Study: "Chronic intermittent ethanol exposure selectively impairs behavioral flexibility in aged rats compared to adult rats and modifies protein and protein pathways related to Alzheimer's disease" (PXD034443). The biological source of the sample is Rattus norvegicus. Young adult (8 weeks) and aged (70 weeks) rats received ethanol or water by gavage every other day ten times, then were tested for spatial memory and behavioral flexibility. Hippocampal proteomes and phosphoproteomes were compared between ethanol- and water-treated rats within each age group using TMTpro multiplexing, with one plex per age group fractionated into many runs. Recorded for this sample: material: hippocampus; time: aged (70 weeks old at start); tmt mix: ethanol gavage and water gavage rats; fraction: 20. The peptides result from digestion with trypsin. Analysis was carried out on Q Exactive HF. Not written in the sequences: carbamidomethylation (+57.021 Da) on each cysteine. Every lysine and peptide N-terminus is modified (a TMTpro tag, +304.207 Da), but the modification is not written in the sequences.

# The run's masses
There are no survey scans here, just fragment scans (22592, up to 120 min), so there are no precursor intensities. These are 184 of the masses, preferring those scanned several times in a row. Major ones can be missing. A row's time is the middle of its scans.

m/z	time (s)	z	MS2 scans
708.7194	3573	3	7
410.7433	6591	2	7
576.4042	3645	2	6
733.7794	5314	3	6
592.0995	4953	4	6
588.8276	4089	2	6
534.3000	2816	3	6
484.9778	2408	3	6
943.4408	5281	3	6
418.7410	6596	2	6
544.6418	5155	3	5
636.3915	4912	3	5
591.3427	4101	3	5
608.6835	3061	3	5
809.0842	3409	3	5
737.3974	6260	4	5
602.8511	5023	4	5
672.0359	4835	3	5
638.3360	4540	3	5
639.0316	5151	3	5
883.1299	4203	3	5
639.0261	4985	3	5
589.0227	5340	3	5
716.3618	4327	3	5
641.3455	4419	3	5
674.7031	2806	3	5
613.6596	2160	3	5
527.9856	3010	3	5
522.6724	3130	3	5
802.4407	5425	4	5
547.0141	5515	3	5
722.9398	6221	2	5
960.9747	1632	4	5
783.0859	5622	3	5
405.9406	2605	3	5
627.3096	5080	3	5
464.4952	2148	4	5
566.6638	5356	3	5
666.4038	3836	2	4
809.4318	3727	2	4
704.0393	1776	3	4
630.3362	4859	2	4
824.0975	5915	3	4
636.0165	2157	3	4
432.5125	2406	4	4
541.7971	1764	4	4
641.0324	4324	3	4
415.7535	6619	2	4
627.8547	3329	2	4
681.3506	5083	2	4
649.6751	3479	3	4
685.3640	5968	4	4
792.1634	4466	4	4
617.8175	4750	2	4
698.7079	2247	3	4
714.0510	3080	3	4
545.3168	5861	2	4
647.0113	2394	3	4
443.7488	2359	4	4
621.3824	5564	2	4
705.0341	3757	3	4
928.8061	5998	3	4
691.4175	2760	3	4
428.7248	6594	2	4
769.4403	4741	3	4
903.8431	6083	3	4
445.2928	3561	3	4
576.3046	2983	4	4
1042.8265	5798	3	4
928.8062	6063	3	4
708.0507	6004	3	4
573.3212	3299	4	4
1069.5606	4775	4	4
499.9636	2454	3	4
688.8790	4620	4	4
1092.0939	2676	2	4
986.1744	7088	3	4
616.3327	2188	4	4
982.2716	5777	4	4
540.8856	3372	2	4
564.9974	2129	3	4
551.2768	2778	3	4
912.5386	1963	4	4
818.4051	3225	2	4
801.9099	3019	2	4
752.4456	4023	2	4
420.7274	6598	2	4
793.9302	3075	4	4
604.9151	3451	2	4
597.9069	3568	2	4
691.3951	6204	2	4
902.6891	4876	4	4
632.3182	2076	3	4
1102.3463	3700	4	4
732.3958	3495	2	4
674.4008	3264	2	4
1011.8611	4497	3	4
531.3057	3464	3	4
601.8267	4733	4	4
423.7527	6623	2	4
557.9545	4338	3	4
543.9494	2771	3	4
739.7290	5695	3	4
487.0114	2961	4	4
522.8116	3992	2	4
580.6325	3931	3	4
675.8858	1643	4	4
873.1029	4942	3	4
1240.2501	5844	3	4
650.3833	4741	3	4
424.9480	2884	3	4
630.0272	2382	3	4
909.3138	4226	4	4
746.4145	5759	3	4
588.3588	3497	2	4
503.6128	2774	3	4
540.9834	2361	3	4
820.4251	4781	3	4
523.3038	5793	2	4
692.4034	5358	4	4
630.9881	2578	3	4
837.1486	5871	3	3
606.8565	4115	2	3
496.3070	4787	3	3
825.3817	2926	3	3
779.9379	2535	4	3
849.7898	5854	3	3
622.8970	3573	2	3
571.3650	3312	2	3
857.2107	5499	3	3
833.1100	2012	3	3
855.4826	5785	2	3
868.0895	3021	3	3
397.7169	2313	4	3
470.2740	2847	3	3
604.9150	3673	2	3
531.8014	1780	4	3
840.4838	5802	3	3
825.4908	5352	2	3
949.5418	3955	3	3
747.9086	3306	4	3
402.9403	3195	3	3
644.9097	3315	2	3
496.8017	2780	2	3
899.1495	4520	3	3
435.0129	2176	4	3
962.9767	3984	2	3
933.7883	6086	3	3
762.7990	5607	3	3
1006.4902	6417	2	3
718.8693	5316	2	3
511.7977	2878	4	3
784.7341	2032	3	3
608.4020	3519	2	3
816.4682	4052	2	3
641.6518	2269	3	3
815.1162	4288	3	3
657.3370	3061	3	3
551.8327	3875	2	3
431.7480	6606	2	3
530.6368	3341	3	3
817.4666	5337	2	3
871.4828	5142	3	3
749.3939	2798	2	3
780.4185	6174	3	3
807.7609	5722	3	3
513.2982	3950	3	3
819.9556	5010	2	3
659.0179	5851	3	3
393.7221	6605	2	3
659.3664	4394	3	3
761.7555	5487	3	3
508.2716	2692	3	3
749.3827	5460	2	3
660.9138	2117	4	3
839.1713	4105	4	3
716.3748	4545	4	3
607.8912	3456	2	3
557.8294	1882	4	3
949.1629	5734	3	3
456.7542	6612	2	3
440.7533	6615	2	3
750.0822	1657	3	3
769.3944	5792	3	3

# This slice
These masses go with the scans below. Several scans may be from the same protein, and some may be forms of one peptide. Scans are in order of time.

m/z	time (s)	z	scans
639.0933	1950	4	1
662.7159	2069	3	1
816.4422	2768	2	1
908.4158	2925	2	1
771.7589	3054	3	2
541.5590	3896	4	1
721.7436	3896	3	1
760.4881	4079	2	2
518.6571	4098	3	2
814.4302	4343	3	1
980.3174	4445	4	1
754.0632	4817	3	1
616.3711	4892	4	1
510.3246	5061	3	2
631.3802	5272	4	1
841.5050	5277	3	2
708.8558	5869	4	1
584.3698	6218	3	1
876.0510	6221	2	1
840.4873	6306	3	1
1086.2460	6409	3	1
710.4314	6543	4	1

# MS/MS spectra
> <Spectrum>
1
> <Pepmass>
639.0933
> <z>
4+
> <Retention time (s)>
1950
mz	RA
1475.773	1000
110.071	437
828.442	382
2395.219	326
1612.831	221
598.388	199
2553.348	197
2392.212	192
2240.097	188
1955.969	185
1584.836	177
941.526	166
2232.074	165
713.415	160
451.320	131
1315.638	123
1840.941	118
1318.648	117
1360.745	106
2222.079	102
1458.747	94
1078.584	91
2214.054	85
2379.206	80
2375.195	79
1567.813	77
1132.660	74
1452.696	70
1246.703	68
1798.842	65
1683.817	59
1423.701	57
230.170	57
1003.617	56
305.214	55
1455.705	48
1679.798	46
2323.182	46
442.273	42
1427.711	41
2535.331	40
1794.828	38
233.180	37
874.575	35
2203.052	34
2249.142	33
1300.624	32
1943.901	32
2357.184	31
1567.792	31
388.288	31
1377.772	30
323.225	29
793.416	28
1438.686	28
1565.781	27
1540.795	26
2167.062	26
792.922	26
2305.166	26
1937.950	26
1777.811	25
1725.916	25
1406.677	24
First choice: HKEENNDHLDDFK [99%]
Marked peaks:
| m/z | ion |
|---|---|
| 110.07 | Imm-H |
| 305.21 | cleaved tag |
| 442.27 | b(1) |
| 451.32 | y(1) |
| 598.39 | y(2) |
| 713.42 | y(3) |
| 828.44 | y(4) |
| 874.58 | b(2) |
| 941.53 | y(5) |
| 1003.62 | b(3) |
| 1078.58 | y(6) |
| 1132.66 | b(4) |
| 1246.70 | b(5) |
| 1360.75 | b(6) |
| 1458.75 | b(7)-NH3 |
| 1475.77 | b(7) |
| 1584.84 | a(8) |
| 1612.83 | b(8) |
| 1725.92 | b(9) |
| 1840.94 | b(10) |
| 1937.95 | b(11)-H2O |
| 1955.97 | b(11) |
| 2553.35 | precursor |

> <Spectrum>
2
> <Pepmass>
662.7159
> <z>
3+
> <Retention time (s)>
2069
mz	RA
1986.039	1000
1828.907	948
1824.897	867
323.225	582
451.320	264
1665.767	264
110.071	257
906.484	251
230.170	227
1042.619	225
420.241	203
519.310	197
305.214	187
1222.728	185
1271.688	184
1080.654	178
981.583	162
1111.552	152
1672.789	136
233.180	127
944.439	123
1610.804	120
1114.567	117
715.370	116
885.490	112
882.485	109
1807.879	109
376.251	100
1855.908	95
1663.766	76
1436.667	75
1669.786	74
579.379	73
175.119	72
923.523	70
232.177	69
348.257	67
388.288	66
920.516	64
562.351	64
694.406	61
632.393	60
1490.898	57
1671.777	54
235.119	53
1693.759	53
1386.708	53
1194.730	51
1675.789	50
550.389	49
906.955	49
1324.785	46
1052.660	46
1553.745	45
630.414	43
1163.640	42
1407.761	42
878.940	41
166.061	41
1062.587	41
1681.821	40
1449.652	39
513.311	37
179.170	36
First choice: DKEVPDDQK [90%]
Marked peaks:
| m/z | ion |
|---|---|
| 305.21 | cleaved tag |
| 420.24 | b(1) |
| 451.32 | y(1) |
| 562.35 | y(2)-NH3 |
| 579.38 | y(2) |
| 694.41 | y(3) |
| 906.48 | y(5) |
| 981.58 | b(3) |
| 1052.66 | a(4) |
| 1080.65 | b(4) |
| 1407.76 | b(7) |

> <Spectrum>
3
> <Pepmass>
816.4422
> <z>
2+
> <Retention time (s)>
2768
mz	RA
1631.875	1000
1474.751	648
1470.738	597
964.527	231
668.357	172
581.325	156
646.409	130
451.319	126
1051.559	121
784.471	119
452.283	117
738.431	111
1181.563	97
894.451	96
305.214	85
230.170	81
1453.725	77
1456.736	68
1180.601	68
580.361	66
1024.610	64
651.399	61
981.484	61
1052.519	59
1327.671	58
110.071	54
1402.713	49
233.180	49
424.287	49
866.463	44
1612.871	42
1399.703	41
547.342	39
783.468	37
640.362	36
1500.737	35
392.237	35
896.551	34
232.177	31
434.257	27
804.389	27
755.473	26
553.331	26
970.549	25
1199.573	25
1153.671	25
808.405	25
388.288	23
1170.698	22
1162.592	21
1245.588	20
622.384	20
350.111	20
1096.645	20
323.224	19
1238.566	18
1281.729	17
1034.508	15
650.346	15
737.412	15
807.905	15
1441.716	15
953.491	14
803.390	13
First choice: FESPESAEK [99%]
Marked peaks:
| m/z | ion |
|---|---|
| 305.21 | cleaved tag |
| 424.29 | a(1) |
| 451.32 | y(1) |
| 452.28 | b(1) |
| 553.33 | a(2) |
| 580.36 | y(2) |
| 581.33 | b(2) |
| 640.36 | a(3) |
| 650.35 | b(3)-H2O |
| 651.40 | y(3) |
| 668.36 | b(3) |
| 738.43 | y(4) |
| 866.46 | a(5) |
| 894.45 | b(5) |
| 953.49 | a(6) |
| 964.53 | y(6) |
| 981.48 | b(6) |
| 1034.51 | b(7)-H2O |
| 1051.56 | y(7) |
| 1052.52 | b(7) |
| 1162.59 | y(8)-H2O |
| 1180.60 | y(8) |
| 1181.56 | b(8) |
| 1631.88 | precursor |

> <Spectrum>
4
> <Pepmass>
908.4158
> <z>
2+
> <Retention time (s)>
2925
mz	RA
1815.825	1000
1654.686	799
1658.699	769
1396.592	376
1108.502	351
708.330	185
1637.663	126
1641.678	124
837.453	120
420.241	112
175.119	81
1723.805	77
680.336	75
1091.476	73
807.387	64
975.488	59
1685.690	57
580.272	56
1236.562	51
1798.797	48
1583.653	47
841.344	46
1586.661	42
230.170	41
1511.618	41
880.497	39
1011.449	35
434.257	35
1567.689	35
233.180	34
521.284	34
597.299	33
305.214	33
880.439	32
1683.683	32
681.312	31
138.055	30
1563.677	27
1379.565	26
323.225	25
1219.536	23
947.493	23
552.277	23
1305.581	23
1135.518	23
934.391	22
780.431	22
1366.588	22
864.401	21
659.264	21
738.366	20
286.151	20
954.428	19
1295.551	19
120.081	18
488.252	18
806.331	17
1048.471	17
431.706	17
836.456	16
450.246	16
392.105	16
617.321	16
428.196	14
First choice: DCQPGLCCAFQR [99%]
Marked peaks:
| m/z | ion |
|---|---|
| 120.08 | Imm-F |
| 175.12 | y(1) |
| 286.15 | y(2)-NH3 |
| 305.21 | cleaved tag |
| 392.11 | CCA internal |
| 420.24 | b(1) |
| 428.20 | PGLC internal |
| 450.25 | y(3) |
| 521.28 | y(4) |
| 552.28 | a(2) |
| 580.27 | b(2) |
| 659.26 | PGLCCA internal |
| 680.34 | a(3) |
| 681.31 | y(5) |
| 708.33 | b(3) |
| 841.34 | y(6) |
| 947.49 | a(6) |
| 954.43 | y(7) |
| 975.49 | b(6) |
| 1011.45 | y(8) |
| 1091.48 | y(9)-NH3 |
| 1108.50 | y(9) |
| 1135.52 | b(7) |
| 1219.54 | y(10)-NH3 |
| 1236.56 | y(10) |
| 1295.55 | b(8) |
| 1366.59 | b(9) |
| 1379.57 | y(11)-NH3 |
| 1396.59 | y(11) |
| 1815.83 | precursor |

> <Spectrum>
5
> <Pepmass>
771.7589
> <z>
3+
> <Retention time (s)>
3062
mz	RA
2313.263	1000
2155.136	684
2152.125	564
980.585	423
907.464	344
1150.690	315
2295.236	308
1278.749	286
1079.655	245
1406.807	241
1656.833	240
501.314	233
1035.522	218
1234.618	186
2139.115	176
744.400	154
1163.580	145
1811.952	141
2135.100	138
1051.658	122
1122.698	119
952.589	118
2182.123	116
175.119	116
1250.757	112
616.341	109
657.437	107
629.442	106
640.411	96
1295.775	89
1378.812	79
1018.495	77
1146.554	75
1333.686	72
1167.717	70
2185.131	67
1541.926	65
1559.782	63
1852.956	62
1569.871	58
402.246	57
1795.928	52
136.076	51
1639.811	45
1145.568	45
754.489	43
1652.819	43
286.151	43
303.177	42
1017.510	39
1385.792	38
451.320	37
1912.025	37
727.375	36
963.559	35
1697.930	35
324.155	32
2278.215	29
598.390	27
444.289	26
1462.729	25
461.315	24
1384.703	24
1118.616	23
First choice: RPVPPEVAQQYQDVVQR [99%]
Marked peaks:
| m/z | ion |
|---|---|
| 136.08 | Imm-Y |
| 175.12 | y(1) |
| 286.15 | y(2)-NH3 |
| 303.18 | y(2) |
| 324.16 | PPE internal |
| 402.25 | y(3) |
| 461.32 | b(1) |
| 501.31 | y(4) |
| 616.34 | y(5) |
| 629.44 | a(3) |
| 640.41 | b(3)-NH3 |
| 657.44 | b(3) |
| 727.38 | y(6)-NH3 |
| 744.40 | y(6) |
| 754.49 | b(4) |
| 907.46 | y(7) |
| 952.59 | a(6) |
| 963.56 | b(6)-NH3 |
| 980.59 | b(6) |
| 1017.51 | y(8)-H2O |
| 1018.50 | y(8)-NH3 |
| 1035.52 | y(8) |
| 1051.66 | a(7) |
| 1079.66 | b(7) |
| 1122.70 | a(8) |
| 1145.57 | y(9)-H2O |
| 1146.55 | y(9)-NH3 |
| 1150.69 | b(8) |
| 1163.58 | y(9) |
| 1234.62 | y(10) |
| 1250.76 | a(9) |
| 1278.75 | b(9) |
| 1333.69 | y(11) |
| 1378.81 | a(10) |
| 1406.81 | b(10) |
| 1462.73 | y(12) |
| 1559.78 | y(13) |
| 1569.87 | b(11) |
| 1639.81 | y(14)-NH3 |
| 1656.83 | y(14) |
| 1697.93 | b(12) |
| 1795.93 | b(13)-NH3 |
| 1852.96 | y(16) |
| 1912.03 | b(14) |
| 2313.26 | precursor |

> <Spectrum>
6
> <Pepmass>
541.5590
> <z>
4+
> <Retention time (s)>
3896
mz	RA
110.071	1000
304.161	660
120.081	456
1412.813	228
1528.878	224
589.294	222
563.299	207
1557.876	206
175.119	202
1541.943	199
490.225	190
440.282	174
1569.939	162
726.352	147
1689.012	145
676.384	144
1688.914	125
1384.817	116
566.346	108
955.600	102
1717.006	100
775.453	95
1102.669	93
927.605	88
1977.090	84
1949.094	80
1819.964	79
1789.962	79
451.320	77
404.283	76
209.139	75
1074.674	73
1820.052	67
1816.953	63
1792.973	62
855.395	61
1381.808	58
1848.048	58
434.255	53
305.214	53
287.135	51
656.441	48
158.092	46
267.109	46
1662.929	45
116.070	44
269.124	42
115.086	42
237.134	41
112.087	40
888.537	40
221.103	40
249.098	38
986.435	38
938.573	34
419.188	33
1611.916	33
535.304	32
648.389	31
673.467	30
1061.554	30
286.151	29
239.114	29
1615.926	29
First choice: EEIVLLTHGDSVDK [99%]
Marked peaks:
| m/z | ion |
|---|---|
| 110.07 | Imm-H |
| 305.21 | cleaved tag |
| 434.26 | b(1) |
| 451.32 | y(1) |
| 535.30 | a(2) |
| 563.30 | b(2) |
| 566.35 | y(2) |
| 648.39 | a(3) |
| 676.38 | b(3) |
| 775.45 | b(4) |
| 888.54 | b(5) |
| 1061.55 | y(7) |
| 1074.67 | a(7) |
| 1102.67 | b(7) |

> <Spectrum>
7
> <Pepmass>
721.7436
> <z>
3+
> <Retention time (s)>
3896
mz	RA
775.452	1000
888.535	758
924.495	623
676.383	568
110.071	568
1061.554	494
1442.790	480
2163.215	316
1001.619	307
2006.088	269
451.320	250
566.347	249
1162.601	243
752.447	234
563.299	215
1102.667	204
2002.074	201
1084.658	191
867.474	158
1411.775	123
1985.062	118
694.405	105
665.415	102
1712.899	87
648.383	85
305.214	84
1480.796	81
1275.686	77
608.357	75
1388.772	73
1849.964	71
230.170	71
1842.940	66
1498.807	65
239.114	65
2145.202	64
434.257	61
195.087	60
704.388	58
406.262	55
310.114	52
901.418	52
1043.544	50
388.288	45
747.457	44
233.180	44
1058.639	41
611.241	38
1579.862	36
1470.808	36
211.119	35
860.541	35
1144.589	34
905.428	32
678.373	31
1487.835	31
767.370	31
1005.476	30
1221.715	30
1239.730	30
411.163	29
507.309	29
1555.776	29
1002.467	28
The same neutral mass as scan 6, in a different charge state and at about the same time. Shared peaks include that scan's b(2), b(3), b(4), b(5), b(7), y(1), y(2) and y(7).
First choice: EEIVLLTHGDSVDK [99%]
Marked peaks:
| m/z | ion |
|---|---|
| 110.07 | Imm-H |
| 195.09 | HG internal |
| 211.12 | TH-CO internal |
| 239.11 | TH internal |
| 305.21 | cleaved tag |
| 310.11 | HGD internal |
| 406.26 | a(1) |
| 411.16 | THGD internal |
| 434.26 | b(1) |
| 451.32 | y(1) |
| 563.30 | b(2) |
| 566.35 | y(2) |
| 648.38 | a(3) |
| 665.42 | y(3) |
| 676.38 | b(3) |
| 747.46 | a(4) |
| 752.45 | y(4) |
| 775.45 | b(4) |
| 860.54 | a(5) |
| 867.47 | y(5) |
| 888.54 | b(5) |
| 924.50 | y(6) |
| 1001.62 | b(6) |
| 1043.54 | y(7)-H2O |
| 1061.55 | y(7) |
| 1084.66 | b(7)-H2O |
| 1102.67 | b(7) |
| 1144.59 | y(8)-H2O |
| 1162.60 | y(8) |
| 1221.72 | b(8)-H2O |
| 1239.73 | b(8) |
| 1275.69 | y(9) |
| 1388.77 | y(10) |
| 1411.78 | b(10) |
| 1470.81 | y(11)-NH3 |
| 1480.80 | b(11)-H2O |
| 1487.84 | y(11) |
| 1498.81 | b(11) |
| 1579.86 | b(12)-H2O |
| 1712.90 | b(13) |
| 2163.22 | precursor |

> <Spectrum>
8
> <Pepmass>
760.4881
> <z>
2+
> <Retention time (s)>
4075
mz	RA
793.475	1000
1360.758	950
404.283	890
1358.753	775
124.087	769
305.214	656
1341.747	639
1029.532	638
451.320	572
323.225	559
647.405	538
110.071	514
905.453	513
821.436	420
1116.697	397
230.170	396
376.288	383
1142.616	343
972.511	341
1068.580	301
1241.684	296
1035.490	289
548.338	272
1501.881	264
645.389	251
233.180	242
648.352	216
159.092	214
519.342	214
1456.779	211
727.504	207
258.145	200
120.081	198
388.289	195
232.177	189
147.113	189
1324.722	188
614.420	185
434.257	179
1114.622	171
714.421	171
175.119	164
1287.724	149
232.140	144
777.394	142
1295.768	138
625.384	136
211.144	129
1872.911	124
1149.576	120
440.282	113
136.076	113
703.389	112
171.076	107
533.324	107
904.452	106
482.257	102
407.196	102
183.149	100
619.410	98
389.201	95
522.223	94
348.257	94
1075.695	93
First choice: VPLIPASSK [98%]
Marked peaks:
| m/z | ion |
|---|---|
| 305.21 | cleaved tag |
| 376.29 | a(1) |
| 404.28 | b(1) |
| 451.32 | y(1) |
| 614.42 | b(3) |
| 625.38 | y(3) |
| 727.50 | b(4) |
| 793.48 | y(5) |
| 1116.70 | y(8) |

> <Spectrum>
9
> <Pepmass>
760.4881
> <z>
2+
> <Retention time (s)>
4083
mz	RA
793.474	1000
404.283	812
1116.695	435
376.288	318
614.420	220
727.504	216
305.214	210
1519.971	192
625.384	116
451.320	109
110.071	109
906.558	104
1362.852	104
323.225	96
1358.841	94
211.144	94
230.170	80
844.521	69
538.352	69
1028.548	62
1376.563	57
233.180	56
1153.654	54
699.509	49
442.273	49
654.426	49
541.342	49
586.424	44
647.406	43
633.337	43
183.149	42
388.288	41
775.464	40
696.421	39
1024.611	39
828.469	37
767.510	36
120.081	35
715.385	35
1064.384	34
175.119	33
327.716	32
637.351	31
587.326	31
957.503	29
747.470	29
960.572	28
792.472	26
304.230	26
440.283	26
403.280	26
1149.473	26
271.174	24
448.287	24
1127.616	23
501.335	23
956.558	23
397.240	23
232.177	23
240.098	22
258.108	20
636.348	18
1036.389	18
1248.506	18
The same precursor as scan 8 and at about the same time. Recurring here: scan 8's b(1), b(3), b(4), y(1), y(3), y(5) and y(8).
First choice: VPLIPASSK [99%]
Marked peaks:
| m/z | ion |
|---|---|
| 183.15 | PL-CO internal |
| 211.14 | PL internal |
| 305.21 | cleaved tag |
| 376.29 | a(1) |
| 397.24 | y(5)²⁺ |
| 404.28 | b(1) |
| 451.32 | y(1) |
| 501.34 | b(2) |
| 538.35 | y(2) |
| 586.42 | a(3) |
| 614.42 | b(3) |
| 625.38 | y(3) |
| 696.42 | y(4) |
| 699.51 | a(4) |
| 727.50 | b(4) |
| 775.46 | y(5)-H2O |
| 793.47 | y(5) |
| 906.56 | y(6) |
| 1116.70 | y(8) |
| 1519.97 | precursor |

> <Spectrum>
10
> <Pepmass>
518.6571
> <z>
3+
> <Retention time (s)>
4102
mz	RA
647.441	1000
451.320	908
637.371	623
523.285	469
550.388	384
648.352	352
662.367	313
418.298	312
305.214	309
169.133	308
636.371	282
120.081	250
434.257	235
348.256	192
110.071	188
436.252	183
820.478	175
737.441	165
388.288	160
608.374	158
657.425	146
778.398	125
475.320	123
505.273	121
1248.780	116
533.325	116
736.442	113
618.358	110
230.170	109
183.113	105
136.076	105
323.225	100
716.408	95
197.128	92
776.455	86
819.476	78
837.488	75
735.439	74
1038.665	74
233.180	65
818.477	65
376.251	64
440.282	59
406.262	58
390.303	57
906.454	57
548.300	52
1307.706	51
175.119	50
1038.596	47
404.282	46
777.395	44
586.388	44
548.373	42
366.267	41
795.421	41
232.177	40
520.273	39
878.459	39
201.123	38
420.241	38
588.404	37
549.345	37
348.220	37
First choice: MSLVTAPVK [99%]
Marked peaks:
| m/z | ion |
|---|---|
| 305.21 | cleaved tag |
| 436.25 | b(1) |
| 451.32 | y(1) |
| 505.27 | b(2)-H2O |
| 523.29 | b(2) |
| 550.39 | y(2) |
| 608.37 | a(3) |
| 618.36 | b(3)-H2O |
| 636.37 | b(3) |
| 647.44 | y(3) |
| 735.44 | b(4) |
| 818.48 | b(5)-H2O |

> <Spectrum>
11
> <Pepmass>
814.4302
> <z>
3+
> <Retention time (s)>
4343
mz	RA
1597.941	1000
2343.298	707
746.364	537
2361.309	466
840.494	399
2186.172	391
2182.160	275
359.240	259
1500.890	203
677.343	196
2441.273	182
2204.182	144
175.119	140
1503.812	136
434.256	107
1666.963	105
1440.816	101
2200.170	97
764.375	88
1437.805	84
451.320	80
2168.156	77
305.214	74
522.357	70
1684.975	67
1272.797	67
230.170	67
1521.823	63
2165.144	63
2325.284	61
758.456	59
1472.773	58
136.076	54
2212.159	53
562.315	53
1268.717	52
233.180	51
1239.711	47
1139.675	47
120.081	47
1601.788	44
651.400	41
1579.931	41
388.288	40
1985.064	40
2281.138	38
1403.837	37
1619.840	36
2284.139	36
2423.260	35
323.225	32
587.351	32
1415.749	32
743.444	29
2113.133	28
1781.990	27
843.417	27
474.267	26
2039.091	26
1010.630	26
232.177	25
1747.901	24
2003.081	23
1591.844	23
First choice: EQDS(ph)PPMKPGVLDAIR [95%]
Marked peaks:
| m/z | ion |
|---|---|
| 175.12 | y(1) |
| 305.21 | cleaved tag |
| 359.24 | y(3) |
| 434.26 | b(1) |
| 474.27 | y(4) |
| 562.32 | b(2) |
| 587.35 | y(5) |
| 677.34 | b(3) |
| 743.44 | y(7) |
| 746.36 | b(4)-H3PO4 |
| 758.46 | PPMK internal |
| 840.49 | y(8) |
| 843.42 | b(5)-H3PO4 |
| 1272.80 | y(9) |
| 1403.84 | y(10) |
| 1500.89 | y(11) |
| 1503.81 | b(8)-H3PO4 |
| 1579.93 | y(12)-H2O |
| 1597.94 | y(12) |
| 1601.79 | b(8) |
| 1666.96 | y(13)-H3PO4 |
| 1747.90 | y(13)-NH3 |
| 1781.99 | y(14)-H3PO4 |
| 1985.06 | b(13)-H3PO4 |
| 2441.27 | precursor |

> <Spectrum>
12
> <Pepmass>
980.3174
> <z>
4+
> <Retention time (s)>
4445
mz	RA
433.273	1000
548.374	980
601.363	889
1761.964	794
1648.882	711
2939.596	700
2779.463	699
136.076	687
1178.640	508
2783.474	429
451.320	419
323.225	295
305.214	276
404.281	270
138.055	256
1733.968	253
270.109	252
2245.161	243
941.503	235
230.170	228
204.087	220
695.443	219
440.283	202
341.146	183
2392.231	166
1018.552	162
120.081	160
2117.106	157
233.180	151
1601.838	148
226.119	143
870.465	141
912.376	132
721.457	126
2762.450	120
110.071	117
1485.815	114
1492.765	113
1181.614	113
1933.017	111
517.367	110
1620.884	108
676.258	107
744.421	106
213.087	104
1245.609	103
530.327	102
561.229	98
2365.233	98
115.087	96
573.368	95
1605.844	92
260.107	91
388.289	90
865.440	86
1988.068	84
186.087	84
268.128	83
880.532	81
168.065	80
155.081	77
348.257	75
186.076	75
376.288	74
First choice: unidentified

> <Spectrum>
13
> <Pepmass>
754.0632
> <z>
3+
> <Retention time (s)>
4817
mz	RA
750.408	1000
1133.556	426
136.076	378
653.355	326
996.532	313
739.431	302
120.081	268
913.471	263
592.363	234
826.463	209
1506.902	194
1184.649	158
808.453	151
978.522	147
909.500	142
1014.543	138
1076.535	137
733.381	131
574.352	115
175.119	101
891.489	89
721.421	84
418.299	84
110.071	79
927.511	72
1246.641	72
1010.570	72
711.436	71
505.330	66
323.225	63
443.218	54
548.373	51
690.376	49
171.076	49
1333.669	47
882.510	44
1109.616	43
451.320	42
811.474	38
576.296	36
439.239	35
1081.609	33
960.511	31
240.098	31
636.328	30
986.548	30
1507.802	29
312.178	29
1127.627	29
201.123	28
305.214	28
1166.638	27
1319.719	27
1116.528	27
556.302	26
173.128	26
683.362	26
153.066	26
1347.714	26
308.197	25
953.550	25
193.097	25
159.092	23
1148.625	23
First choice: LSSFSTSLGYYPPIMHR [99%]
Marked peaks:
| m/z | ion |
|---|---|
| 110.07 | Imm-H |
| 120.08 | Imm-F |
| 136.08 | Imm-Y |
| 173.13 | SL-CO internal |
| 175.12 | y(1) |
| 201.12 | SL internal |
| 305.21 | cleaved tag |
| 308.20 | PPI internal |
| 312.18 | y(2) |
| 418.30 | b(1) |
| 439.24 | PPIM internal |
| 443.22 | y(3) |
| 505.33 | b(2) |
| 556.30 | y(4) |
| 574.35 | b(3)-H2O |
| 576.30 | PPIMH internal |
| 592.36 | b(3) |
| 636.33 | y(5)-NH3 |
| 653.36 | y(5) |
| 711.44 | a(4) |
| 721.42 | b(4)-H2O |
| 733.38 | y(6)-NH3 |
| 739.43 | b(4) |
| 750.41 | y(6) |
| 808.45 | b(5)-H2O |
| 826.46 | b(5) |
| 909.50 | b(6)-H2O |
| 913.47 | y(7) |
| 927.51 | b(6) |
| 986.55 | a(7) |
| 996.53 | b(7)-H2O |
| 1014.54 | b(7) |
| 1076.54 | y(8) |
| 1109.62 | b(8)-H2O |
| 1116.53 | y(9)-NH3 |
| 1127.63 | b(8) |
| 1133.56 | y(9) |
| 1166.64 | b(9)-H2O |
| 1184.65 | b(9) |
| 1246.64 | y(10) |
| 1319.72 | a(10) |
| 1333.67 | y(11) |
| 1347.71 | b(10) |

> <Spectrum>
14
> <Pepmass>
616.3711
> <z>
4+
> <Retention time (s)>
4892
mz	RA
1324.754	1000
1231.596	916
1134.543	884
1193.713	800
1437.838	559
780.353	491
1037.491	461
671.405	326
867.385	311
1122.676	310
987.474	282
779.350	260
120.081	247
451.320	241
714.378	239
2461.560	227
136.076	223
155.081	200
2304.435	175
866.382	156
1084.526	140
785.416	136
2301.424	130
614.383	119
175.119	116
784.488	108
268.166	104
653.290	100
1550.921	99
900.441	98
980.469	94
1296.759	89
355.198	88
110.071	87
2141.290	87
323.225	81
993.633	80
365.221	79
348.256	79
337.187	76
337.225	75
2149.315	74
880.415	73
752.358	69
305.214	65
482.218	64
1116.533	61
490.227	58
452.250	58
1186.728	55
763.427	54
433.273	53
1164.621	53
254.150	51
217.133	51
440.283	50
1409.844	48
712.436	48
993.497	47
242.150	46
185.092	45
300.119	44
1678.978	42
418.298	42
First choice: KNAAEAMLLQLGYK [99%]
Marked peaks:
| m/z | ion |
|---|---|
| 136.08 | Imm-Y |
| 305.21 | cleaved tag |
| 451.32 | y(1) |
| 614.38 | y(2) |
| 671.41 | y(3) |
| 784.49 | y(4) |
| 993.63 | b(4) |
| 1122.68 | b(5) |
| 1193.71 | b(6) |
| 1296.76 | a(7) |
| 1324.75 | b(7) |
| 1409.84 | a(8) |
| 1437.84 | b(8) |
| 1550.92 | b(9) |
| 1678.98 | b(10) |

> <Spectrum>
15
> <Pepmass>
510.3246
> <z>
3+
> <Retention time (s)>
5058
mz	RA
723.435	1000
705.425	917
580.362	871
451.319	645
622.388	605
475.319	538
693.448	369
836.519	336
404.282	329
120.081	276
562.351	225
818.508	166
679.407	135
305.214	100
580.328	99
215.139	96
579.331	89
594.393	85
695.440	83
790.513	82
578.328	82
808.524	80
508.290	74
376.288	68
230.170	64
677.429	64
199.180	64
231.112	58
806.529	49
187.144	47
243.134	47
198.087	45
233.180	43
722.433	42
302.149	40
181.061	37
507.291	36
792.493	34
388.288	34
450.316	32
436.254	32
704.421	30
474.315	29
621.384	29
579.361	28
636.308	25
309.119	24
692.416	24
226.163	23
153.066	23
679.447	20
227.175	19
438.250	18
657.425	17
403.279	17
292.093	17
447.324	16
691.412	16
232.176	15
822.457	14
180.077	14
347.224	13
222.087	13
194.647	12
First choice: VAFTLLEK [99%]
Marked peaks:
| m/z | ion |
|---|---|
| 120.08 | Imm-F |
| 187.14 | TL-CO internal |
| 199.18 | LL-CO internal |
| 215.14 | TL internal |
| 226.16 | y(1)²⁺ |
| 227.18 | LL internal |
| 243.13 | LE internal |
| 305.21 | cleaved tag |
| 347.22 | y(3)²⁺ |
| 376.29 | a(1) |
| 404.28 | b(1) |
| 447.32 | a(2) |
| 451.32 | y(1) |
| 475.32 | b(2) |
| 562.35 | y(2)-H2O |
| 580.36 | y(2) |
| 594.39 | a(3) |
| 622.39 | b(3) |
| 693.45 | y(3) |
| 695.44 | a(4) |
| 705.43 | b(4)-H2O |
| 723.44 | b(4) |
| 806.53 | y(4) |
| 808.52 | a(5) |
| 818.51 | b(5)-H2O |
| 836.52 | b(5) |

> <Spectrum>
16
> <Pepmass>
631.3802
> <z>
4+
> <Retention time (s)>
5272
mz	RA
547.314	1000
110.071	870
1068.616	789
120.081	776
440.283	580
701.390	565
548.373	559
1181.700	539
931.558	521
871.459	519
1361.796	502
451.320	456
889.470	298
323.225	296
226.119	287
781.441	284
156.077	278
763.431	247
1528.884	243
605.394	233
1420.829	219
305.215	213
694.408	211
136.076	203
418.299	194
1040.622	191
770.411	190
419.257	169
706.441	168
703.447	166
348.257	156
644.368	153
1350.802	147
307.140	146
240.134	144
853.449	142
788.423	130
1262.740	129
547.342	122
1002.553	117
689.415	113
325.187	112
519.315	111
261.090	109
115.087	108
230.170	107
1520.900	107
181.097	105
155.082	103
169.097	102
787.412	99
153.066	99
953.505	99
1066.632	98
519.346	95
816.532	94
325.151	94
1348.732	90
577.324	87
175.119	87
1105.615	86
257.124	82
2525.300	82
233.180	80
First choice: WLVIDHIPAAVPTVTGPK [98%]
Marked peaks:
| m/z | ion |
|---|---|
| 110.07 | Imm-H |
| 240.13 | PAA internal |
| 305.22 | cleaved tag |
| 451.32 | y(1) |
| 548.37 | y(2) |
| 605.39 | y(3) |
| 689.42 | y(4)-NH3 |
| 703.45 | b(3) |
| 706.44 | y(4) |
| 816.53 | b(4) |
| 931.56 | b(5) |
| 1040.62 | a(6) |
| 1068.62 | b(6) |
| 1181.70 | b(7) |
| 1420.83 | b(10) |

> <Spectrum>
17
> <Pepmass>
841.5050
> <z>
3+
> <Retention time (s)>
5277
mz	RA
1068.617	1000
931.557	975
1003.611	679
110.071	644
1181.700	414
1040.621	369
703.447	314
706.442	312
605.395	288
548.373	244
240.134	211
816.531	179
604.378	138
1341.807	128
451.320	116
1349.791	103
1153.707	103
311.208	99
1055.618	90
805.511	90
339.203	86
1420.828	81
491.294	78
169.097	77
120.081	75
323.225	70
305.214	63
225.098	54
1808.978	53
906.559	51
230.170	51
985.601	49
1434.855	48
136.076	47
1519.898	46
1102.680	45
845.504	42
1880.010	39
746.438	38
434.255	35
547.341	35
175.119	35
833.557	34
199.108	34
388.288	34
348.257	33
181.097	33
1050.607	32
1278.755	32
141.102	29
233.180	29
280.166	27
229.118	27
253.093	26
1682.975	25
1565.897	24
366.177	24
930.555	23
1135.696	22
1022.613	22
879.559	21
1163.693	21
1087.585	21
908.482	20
The same neutral mass as scan 16, at another charge and at about the same time. The peaks in common include scan 16's b(5), b(6), b(7), b(10), y(1), y(2), y(3) and y(4).
First choice: WLVIDHIPAAVPTVTGPK [99%]
Marked peaks:
| m/z | ion |
|---|---|
| 110.07 | Imm-H |
| 141.10 | PA-CO internal |
| 169.10 | PA internal |
| 181.10 | PT-H2O internal |
| 199.11 | PT internal |
| 225.10 | DH-CO internal |
| 229.12 | ID internal |
| 240.13 | PAA internal |
| 253.09 | DH internal |
| 305.21 | cleaved tag |
| 339.20 | PAAV internal |
| 366.18 | IDH internal |
| 451.32 | y(1) |
| 491.29 | b(1) |
| 548.37 | y(2) |
| 604.38 | b(2) |
| 605.40 | y(3) |
| 703.45 | b(3) |
| 706.44 | y(4) |
| 805.51 | y(5) |
| 816.53 | b(4) |
| 906.56 | y(6) |
| 931.56 | b(5) |
| 985.60 | y(7)-H2O |
| 1003.61 | y(7) |
| 1040.62 | a(6) |
| 1050.61 | b(6)-H2O |
| 1068.62 | b(6) |
| 1102.68 | y(8) |
| 1153.71 | a(7) |
| 1163.69 | b(7)-H2O |
| 1181.70 | b(7) |
| 1278.76 | b(8) |
| 1341.81 | y(11) |
| 1349.79 | b(9) |
| 1420.83 | b(10) |
| 1519.90 | b(11) |

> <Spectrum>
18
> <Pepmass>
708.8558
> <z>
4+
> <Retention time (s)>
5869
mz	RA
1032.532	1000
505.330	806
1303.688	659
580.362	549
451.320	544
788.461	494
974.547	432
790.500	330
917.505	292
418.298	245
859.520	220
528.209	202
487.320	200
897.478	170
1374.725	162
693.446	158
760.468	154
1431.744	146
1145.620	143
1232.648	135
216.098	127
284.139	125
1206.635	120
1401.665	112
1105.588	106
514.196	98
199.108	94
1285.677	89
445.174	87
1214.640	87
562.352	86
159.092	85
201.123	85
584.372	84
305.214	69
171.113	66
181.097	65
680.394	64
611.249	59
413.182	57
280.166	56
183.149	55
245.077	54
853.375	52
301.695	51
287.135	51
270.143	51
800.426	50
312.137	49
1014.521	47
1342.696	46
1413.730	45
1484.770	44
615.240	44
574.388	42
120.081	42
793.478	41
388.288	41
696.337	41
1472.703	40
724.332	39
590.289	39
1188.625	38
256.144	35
First choice: LSPWEDLSQAPTMDS(ph)PLEK [99%]
Marked peaks:
| m/z | ion |
|---|---|
| 159.09 | Imm-W |
| 171.11 | PT-CO internal |
| 181.10 | PT-H2O internal |
| 199.11 | PT internal |
| 201.12 | LS internal |
| 216.10 | SQ internal |
| 245.08 | ED internal |
| 256.14 | PW-CO internal |
| 270.14 | APT internal |
| 284.14 | PW internal |
| 287.14 | SQA internal |
| 305.21 | cleaved tag |
| 413.18 | PWE internal |
| 418.30 | b(1) |
| 445.17 | PTMD internal |
| 451.32 | y(1) |
| 487.32 | b(2)-H2O |
| 505.33 | b(2) |
| 528.21 | PWED internal |
| 562.35 | y(2)-H2O |
| 574.39 | a(3) |
| 580.36 | y(2) |
| 584.37 | b(3)-H2O |
| 693.45 | y(3) |
| 760.47 | a(4) |
| 788.46 | b(4) |
| 790.50 | y(4) |
| 859.52 | y(5)-H3PO4 |
| 917.51 | b(5) |
| 974.55 | y(6)-H3PO4 |
| 1014.52 | b(6)-H2O |
| 1032.53 | b(6) |
| 1105.59 | y(7)-H3PO4 |
| 1145.62 | b(7) |
| 1206.64 | y(8)-H3PO4 |
| 1214.64 | b(8)-H2O |
| 1232.65 | b(8) |
| 1303.69 | y(9)-H3PO4 |
| 1342.70 | b(9)-H2O |
| 1374.73 | y(10)-H3PO4 |
| 1401.67 | y(9) |
| 1413.73 | b(10)-H2O |
| 1431.74 | b(10) |
| 1472.70 | y(10) |

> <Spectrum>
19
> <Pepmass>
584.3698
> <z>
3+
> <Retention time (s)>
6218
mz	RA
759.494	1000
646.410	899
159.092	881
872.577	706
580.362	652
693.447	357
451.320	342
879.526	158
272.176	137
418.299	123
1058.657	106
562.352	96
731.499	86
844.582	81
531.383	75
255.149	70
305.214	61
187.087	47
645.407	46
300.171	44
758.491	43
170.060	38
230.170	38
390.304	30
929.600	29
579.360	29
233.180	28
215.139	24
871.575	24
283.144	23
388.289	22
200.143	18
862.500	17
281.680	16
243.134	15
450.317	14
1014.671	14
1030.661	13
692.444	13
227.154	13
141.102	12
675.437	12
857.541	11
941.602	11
First choice: LLDLIWLEK [99%]
Marked peaks:
| m/z | ion |
|---|---|
| 159.09 | Imm-W |
| 215.14 | LE-CO internal |
| 243.13 | LE internal |
| 272.18 | IW-CO internal |
| 281.68 | y(2)-H2O²⁺ |
| 300.17 | IW internal |
| 305.21 | cleaved tag |
| 390.30 | a(1) |
| 418.30 | b(1) |
| 451.32 | y(1) |
| 531.38 | b(2) |
| 562.35 | y(2)-H2O |
| 580.36 | y(2) |
| 646.41 | b(3) |
| 675.44 | y(3)-H2O |
| 693.45 | y(3) |
| 731.50 | a(4) |
| 759.49 | b(4) |
| 844.58 | a(5) |
| 862.50 | y(4)-NH3 |
| 872.58 | b(5) |
| 879.53 | y(4) |
| 1030.66 | a(6) |
| 1058.66 | b(6) |

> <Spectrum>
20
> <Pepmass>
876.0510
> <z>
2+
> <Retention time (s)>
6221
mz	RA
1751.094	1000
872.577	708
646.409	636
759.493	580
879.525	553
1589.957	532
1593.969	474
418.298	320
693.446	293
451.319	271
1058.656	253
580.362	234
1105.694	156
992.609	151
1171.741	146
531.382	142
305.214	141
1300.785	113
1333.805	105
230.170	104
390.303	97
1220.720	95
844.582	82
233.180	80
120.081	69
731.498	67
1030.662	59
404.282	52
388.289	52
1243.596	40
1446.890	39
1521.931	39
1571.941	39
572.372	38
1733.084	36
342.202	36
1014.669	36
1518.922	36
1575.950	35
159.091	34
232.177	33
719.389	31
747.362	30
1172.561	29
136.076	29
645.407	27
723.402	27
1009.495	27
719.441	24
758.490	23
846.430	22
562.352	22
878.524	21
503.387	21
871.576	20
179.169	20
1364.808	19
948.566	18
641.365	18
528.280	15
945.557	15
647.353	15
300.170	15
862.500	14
Same neutral mass as scan 19, at another charge and at about the same time. Recurring here: that scan's b(3), b(4), b(5), b(6), y(1), y(2), y(3) and y(4).
First choice: LLDLIWLEK [99%]
Marked peaks:
| m/z | ion |
|---|---|
| 159.09 | Imm-W |
| 300.17 | IW internal |
| 305.21 | cleaved tag |
| 342.20 | LDL internal |
| 390.30 | a(1) |
| 418.30 | b(1) |
| 451.32 | y(1) |
| 503.39 | a(2) |
| 528.28 | DLIW internal |
| 531.38 | b(2) |
| 562.35 | y(2)-H2O |
| 580.36 | y(2) |
| 646.41 | b(3) |
| 693.45 | y(3) |
| 731.50 | a(4) |
| 759.49 | b(4) |
| 844.58 | a(5) |
| 862.50 | y(4)-NH3 |
| 872.58 | b(5) |
| 879.53 | y(4) |
| 992.61 | y(5) |
| 1030.66 | a(6) |
| 1058.66 | b(6) |
| 1105.69 | y(6) |
| 1171.74 | b(7) |
| 1220.72 | y(7) |
| 1300.79 | b(8) |
| 1333.81 | y(8) |
| 1751.09 | precursor |

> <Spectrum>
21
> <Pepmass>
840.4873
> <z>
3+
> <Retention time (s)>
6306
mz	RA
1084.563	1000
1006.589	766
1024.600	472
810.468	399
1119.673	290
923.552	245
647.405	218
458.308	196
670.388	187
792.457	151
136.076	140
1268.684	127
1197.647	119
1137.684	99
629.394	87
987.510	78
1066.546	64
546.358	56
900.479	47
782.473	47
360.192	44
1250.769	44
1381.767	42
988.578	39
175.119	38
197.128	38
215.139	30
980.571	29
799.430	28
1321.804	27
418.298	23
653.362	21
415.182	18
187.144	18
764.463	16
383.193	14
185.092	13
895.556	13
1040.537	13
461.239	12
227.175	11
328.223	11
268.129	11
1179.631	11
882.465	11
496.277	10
First choice: LQTYITLLALPSTEPDGLLR via the M+1 peak [99%]
Marked peaks:
| m/z | ion |
|---|---|
| 136.08 | Imm-Y |
| 175.12 | y(1) |
| 185.09 | PS internal |
| 187.14 | IT-CO internal |
| 197.13 | IT-H2O internal |
| 215.14 | IT internal |
| 227.18 | LL internal |
| 328.22 | ITL internal |
| 383.19 | PDGL internal |
| 415.18 | PSTE internal |
| 418.30 | b(1) |
| 458.31 | y(4) |
| 496.28 | PDGLL internal |
| 546.36 | b(2) |
| 629.39 | b(3)-H2O |
| 647.41 | b(3) |
| 653.36 | y(6)-NH3 |
| 670.39 | y(6) |
| 782.47 | a(4) |
| 792.46 | b(4)-H2O |
| 799.43 | y(7) |
| 810.47 | b(4) |
| 882.47 | y(8)-H2O |
| 895.56 | a(5) |
| 900.48 | y(8) |
| 923.55 | b(5) |
| 987.51 | y(9) |
| 1006.59 | b(6)-H2O |
| 1024.60 | b(6) |
| 1066.55 | y(10)-H2O |
| 1084.56 | y(10) |
| 1119.67 | b(7)-H2O |
| 1137.68 | b(7) |
| 1179.63 | y(11)-H2O |
| 1197.65 | y(11) |
| 1250.77 | b(8) |
| 1268.68 | y(12) |
| 1321.80 | b(9) |
| 1381.77 | y(13) |

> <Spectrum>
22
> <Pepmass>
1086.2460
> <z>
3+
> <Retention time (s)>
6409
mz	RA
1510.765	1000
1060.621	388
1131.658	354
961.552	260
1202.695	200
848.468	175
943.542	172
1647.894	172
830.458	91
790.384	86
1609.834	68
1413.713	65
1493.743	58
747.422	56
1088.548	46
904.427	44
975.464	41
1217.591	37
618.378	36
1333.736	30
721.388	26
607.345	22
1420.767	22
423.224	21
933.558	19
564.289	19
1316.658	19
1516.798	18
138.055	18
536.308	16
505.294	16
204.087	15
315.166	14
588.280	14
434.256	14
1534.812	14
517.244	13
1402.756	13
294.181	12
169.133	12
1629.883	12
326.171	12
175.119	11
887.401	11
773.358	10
First choice: EAIETIVAAMSNLVPPVELANPENQFR [99%]
Marked peaks:
| m/z | ion |
|---|---|
| 175.12 | y(1) |
| 294.18 | VPP internal |
| 315.17 | SNL internal |
| 326.17 | PVE internal |
| 423.22 | PPVE internal |
| 434.26 | b(1) |
| 505.29 | b(2) |
| 536.31 | PPVEL internal |
| 564.29 | y(4) |
| 607.35 | PPVELA internal |
| 618.38 | b(3) |
| 747.42 | b(4) |
| 773.36 | y(6)-NH3 |
| 790.38 | y(6) |
| 830.46 | b(5)-H2O |
| 848.47 | b(5) |
| 887.40 | y(7)-NH3 |
| 904.43 | y(7) |
| 933.56 | a(6) |
| 943.54 | b(6)-H2O |
| 961.55 | b(6) |
| 975.46 | y(8) |
| 1060.62 | b(7) |
| 1088.55 | y(9) |
| 1131.66 | b(8) |
| 1202.70 | b(9) |
| 1217.59 | y(10) |
| 1316.66 | y(11) |
| 1333.74 | b(10) |
| 1402.76 | b(11)-H2O |
| 1413.71 | y(12) |
| 1420.77 | b(11) |
| 1493.74 | y(13)-NH3 |
| 1510.77 | y(13) |
| 1516.80 | b(12)-H2O |
| 1534.81 | b(12) |
| 1609.83 | y(14) |
| 1629.88 | b(13)-H2O |
| 1647.89 | b(13) |

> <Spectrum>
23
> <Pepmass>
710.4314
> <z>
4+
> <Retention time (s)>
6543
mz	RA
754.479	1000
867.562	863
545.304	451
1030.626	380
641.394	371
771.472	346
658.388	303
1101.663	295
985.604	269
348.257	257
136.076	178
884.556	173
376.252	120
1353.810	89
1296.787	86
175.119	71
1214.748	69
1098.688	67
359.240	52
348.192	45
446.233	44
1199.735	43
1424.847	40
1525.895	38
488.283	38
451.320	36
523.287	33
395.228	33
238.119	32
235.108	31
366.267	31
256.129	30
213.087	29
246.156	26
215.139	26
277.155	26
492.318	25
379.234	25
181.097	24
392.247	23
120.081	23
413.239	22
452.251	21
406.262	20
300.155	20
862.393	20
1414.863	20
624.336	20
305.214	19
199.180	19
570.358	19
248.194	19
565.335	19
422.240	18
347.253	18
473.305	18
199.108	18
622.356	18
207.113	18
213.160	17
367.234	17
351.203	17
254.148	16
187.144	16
First choice: APPALIYALVTAGPTLTILLGELAR [99%]
Marked peaks:
| m/z | ion |
|---|---|
| 136.08 | Imm-Y |
| 175.12 | y(1) |
| 181.10 | PT-H2O internal |
| 187.14 | TL-CO internal |
| 199.11 | PT internal |
| 207.11 | YA-CO internal |
| 213.16 | LV internal |
| 215.14 | TL internal |
| 235.11 | YA internal |
| 238.12 | GPT-H2O internal |
| 246.16 | y(2) |
| 256.13 | GPT internal |
| 277.16 | IY internal |
| 300.16 | LGE internal |
| 305.21 | cleaved tag |
| 348.19 | IYA internal |
| 348.26 | a(1) |
| 359.24 | y(3) |
| 376.25 | b(1) |
| 379.23 | PPAL internal |
| 413.24 | PTLT internal |
| 473.31 | b(2) |
| 488.28 | y(4) |
| 492.32 | PPALI internal |
| 545.30 | y(5) |
| 570.36 | b(3) |
| 641.39 | b(4) |
| 658.39 | y(6) |
| 754.48 | b(5) |
| 771.47 | y(7) |
| 867.56 | b(6) |
| 884.56 | y(8) |
| 985.60 | y(9) |
| 1030.63 | b(7) |
| 1098.69 | y(10) |
| 1101.66 | b(8) |
| 1199.74 | y(11) |
| 1214.75 | b(9) |
| 1296.79 | y(12) |
| 1353.81 | y(13) |
| 1414.86 | b(11) |
| 1424.85 | y(14) |
| 1525.90 | y(15) |

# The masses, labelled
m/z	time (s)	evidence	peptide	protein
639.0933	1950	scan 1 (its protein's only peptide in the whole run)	HKEENNDHLDDFK	Usp8 (rests on one peptide)
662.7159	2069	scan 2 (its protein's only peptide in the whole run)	DKEVPDDQK	Ston1 (rests on one peptide)
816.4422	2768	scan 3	FESPESAEK	Myef2
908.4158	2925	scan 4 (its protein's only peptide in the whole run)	DCQPGLCCAFQR	Dickkopf-related protein 3 (Q9ES33) (rests on one peptide)
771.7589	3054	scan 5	RPVPPEVAQQYQDVVQR	Cc2d1a
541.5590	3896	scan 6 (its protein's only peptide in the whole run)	EEIVLLTHGDSVDK	Gmps (rests on one peptide)
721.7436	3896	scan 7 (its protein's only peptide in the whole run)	EEIVLLTHGDSVDK	Gmps (rests on one peptide)
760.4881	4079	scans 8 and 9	VPLIPASSK	Cc2d1a
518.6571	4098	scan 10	MSLVTAPVK	Rtn1
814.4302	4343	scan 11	EQDS(ph)PPMKPGVLDAIR	Rtn1
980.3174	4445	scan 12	no label	-
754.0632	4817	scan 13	LSSFSTSLGYYPPIMHR	Mt-nd5
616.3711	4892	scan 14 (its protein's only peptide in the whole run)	KNAAEAMLLQLGYK	Stau2 (rests on one peptide)
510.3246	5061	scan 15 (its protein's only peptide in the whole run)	VAFTLLEK	Ykt6 (rests on one peptide)
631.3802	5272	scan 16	WLVIDHIPAAVPTVTGPK	Cc2d1a
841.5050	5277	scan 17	WLVIDHIPAAVPTVTGPK	Cc2d1a
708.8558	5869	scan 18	LSPWEDLSQAPTMDS(ph)PLEK	Plppr2
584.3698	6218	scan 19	LLDLIWLEK	Mt-nd5
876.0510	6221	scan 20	LLDLIWLEK	Mt-nd5
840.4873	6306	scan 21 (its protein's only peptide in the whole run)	LQTYITLLALPSTEPDGLLR via the M+1 peak	Ppp1r21 (rests on one peptide)
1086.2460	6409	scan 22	EAIETIVAAMSNLVPPVELANPENQFR	Gnas
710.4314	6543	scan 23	APPALIYALVTAGPTLTILLGELAR	Plppr2

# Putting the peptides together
- Scans 5, 8, 9, 16 and 17: 3 peptides of Coiled-coil and C2 domain-containing protein 1A (Cc2d1a, Q66HA5). These scans cover residues 797-814, 817-825 and 860-876 of its 941 residues.
- Scans 10 and 11: 2 peptides of Reticulon-1 (Rtn1, Q64548). These scans cover residues 272-280 and 482-497 of its 777 residues.
- Scans 13, 19 and 20: 2 peptides of NADH-ubiquinone oxidoreductase chain 5 (Mt-nd5, P11661). These scans cover residues 518-534 and 551-559 of its 609 residues.
- Scans 18 and 23: 2 peptides of Phospholipid phosphatase-related protein type 2 (Plppr2, Q6W5G4). These scans cover residues 69-93 and 298-316 of its 343 residues.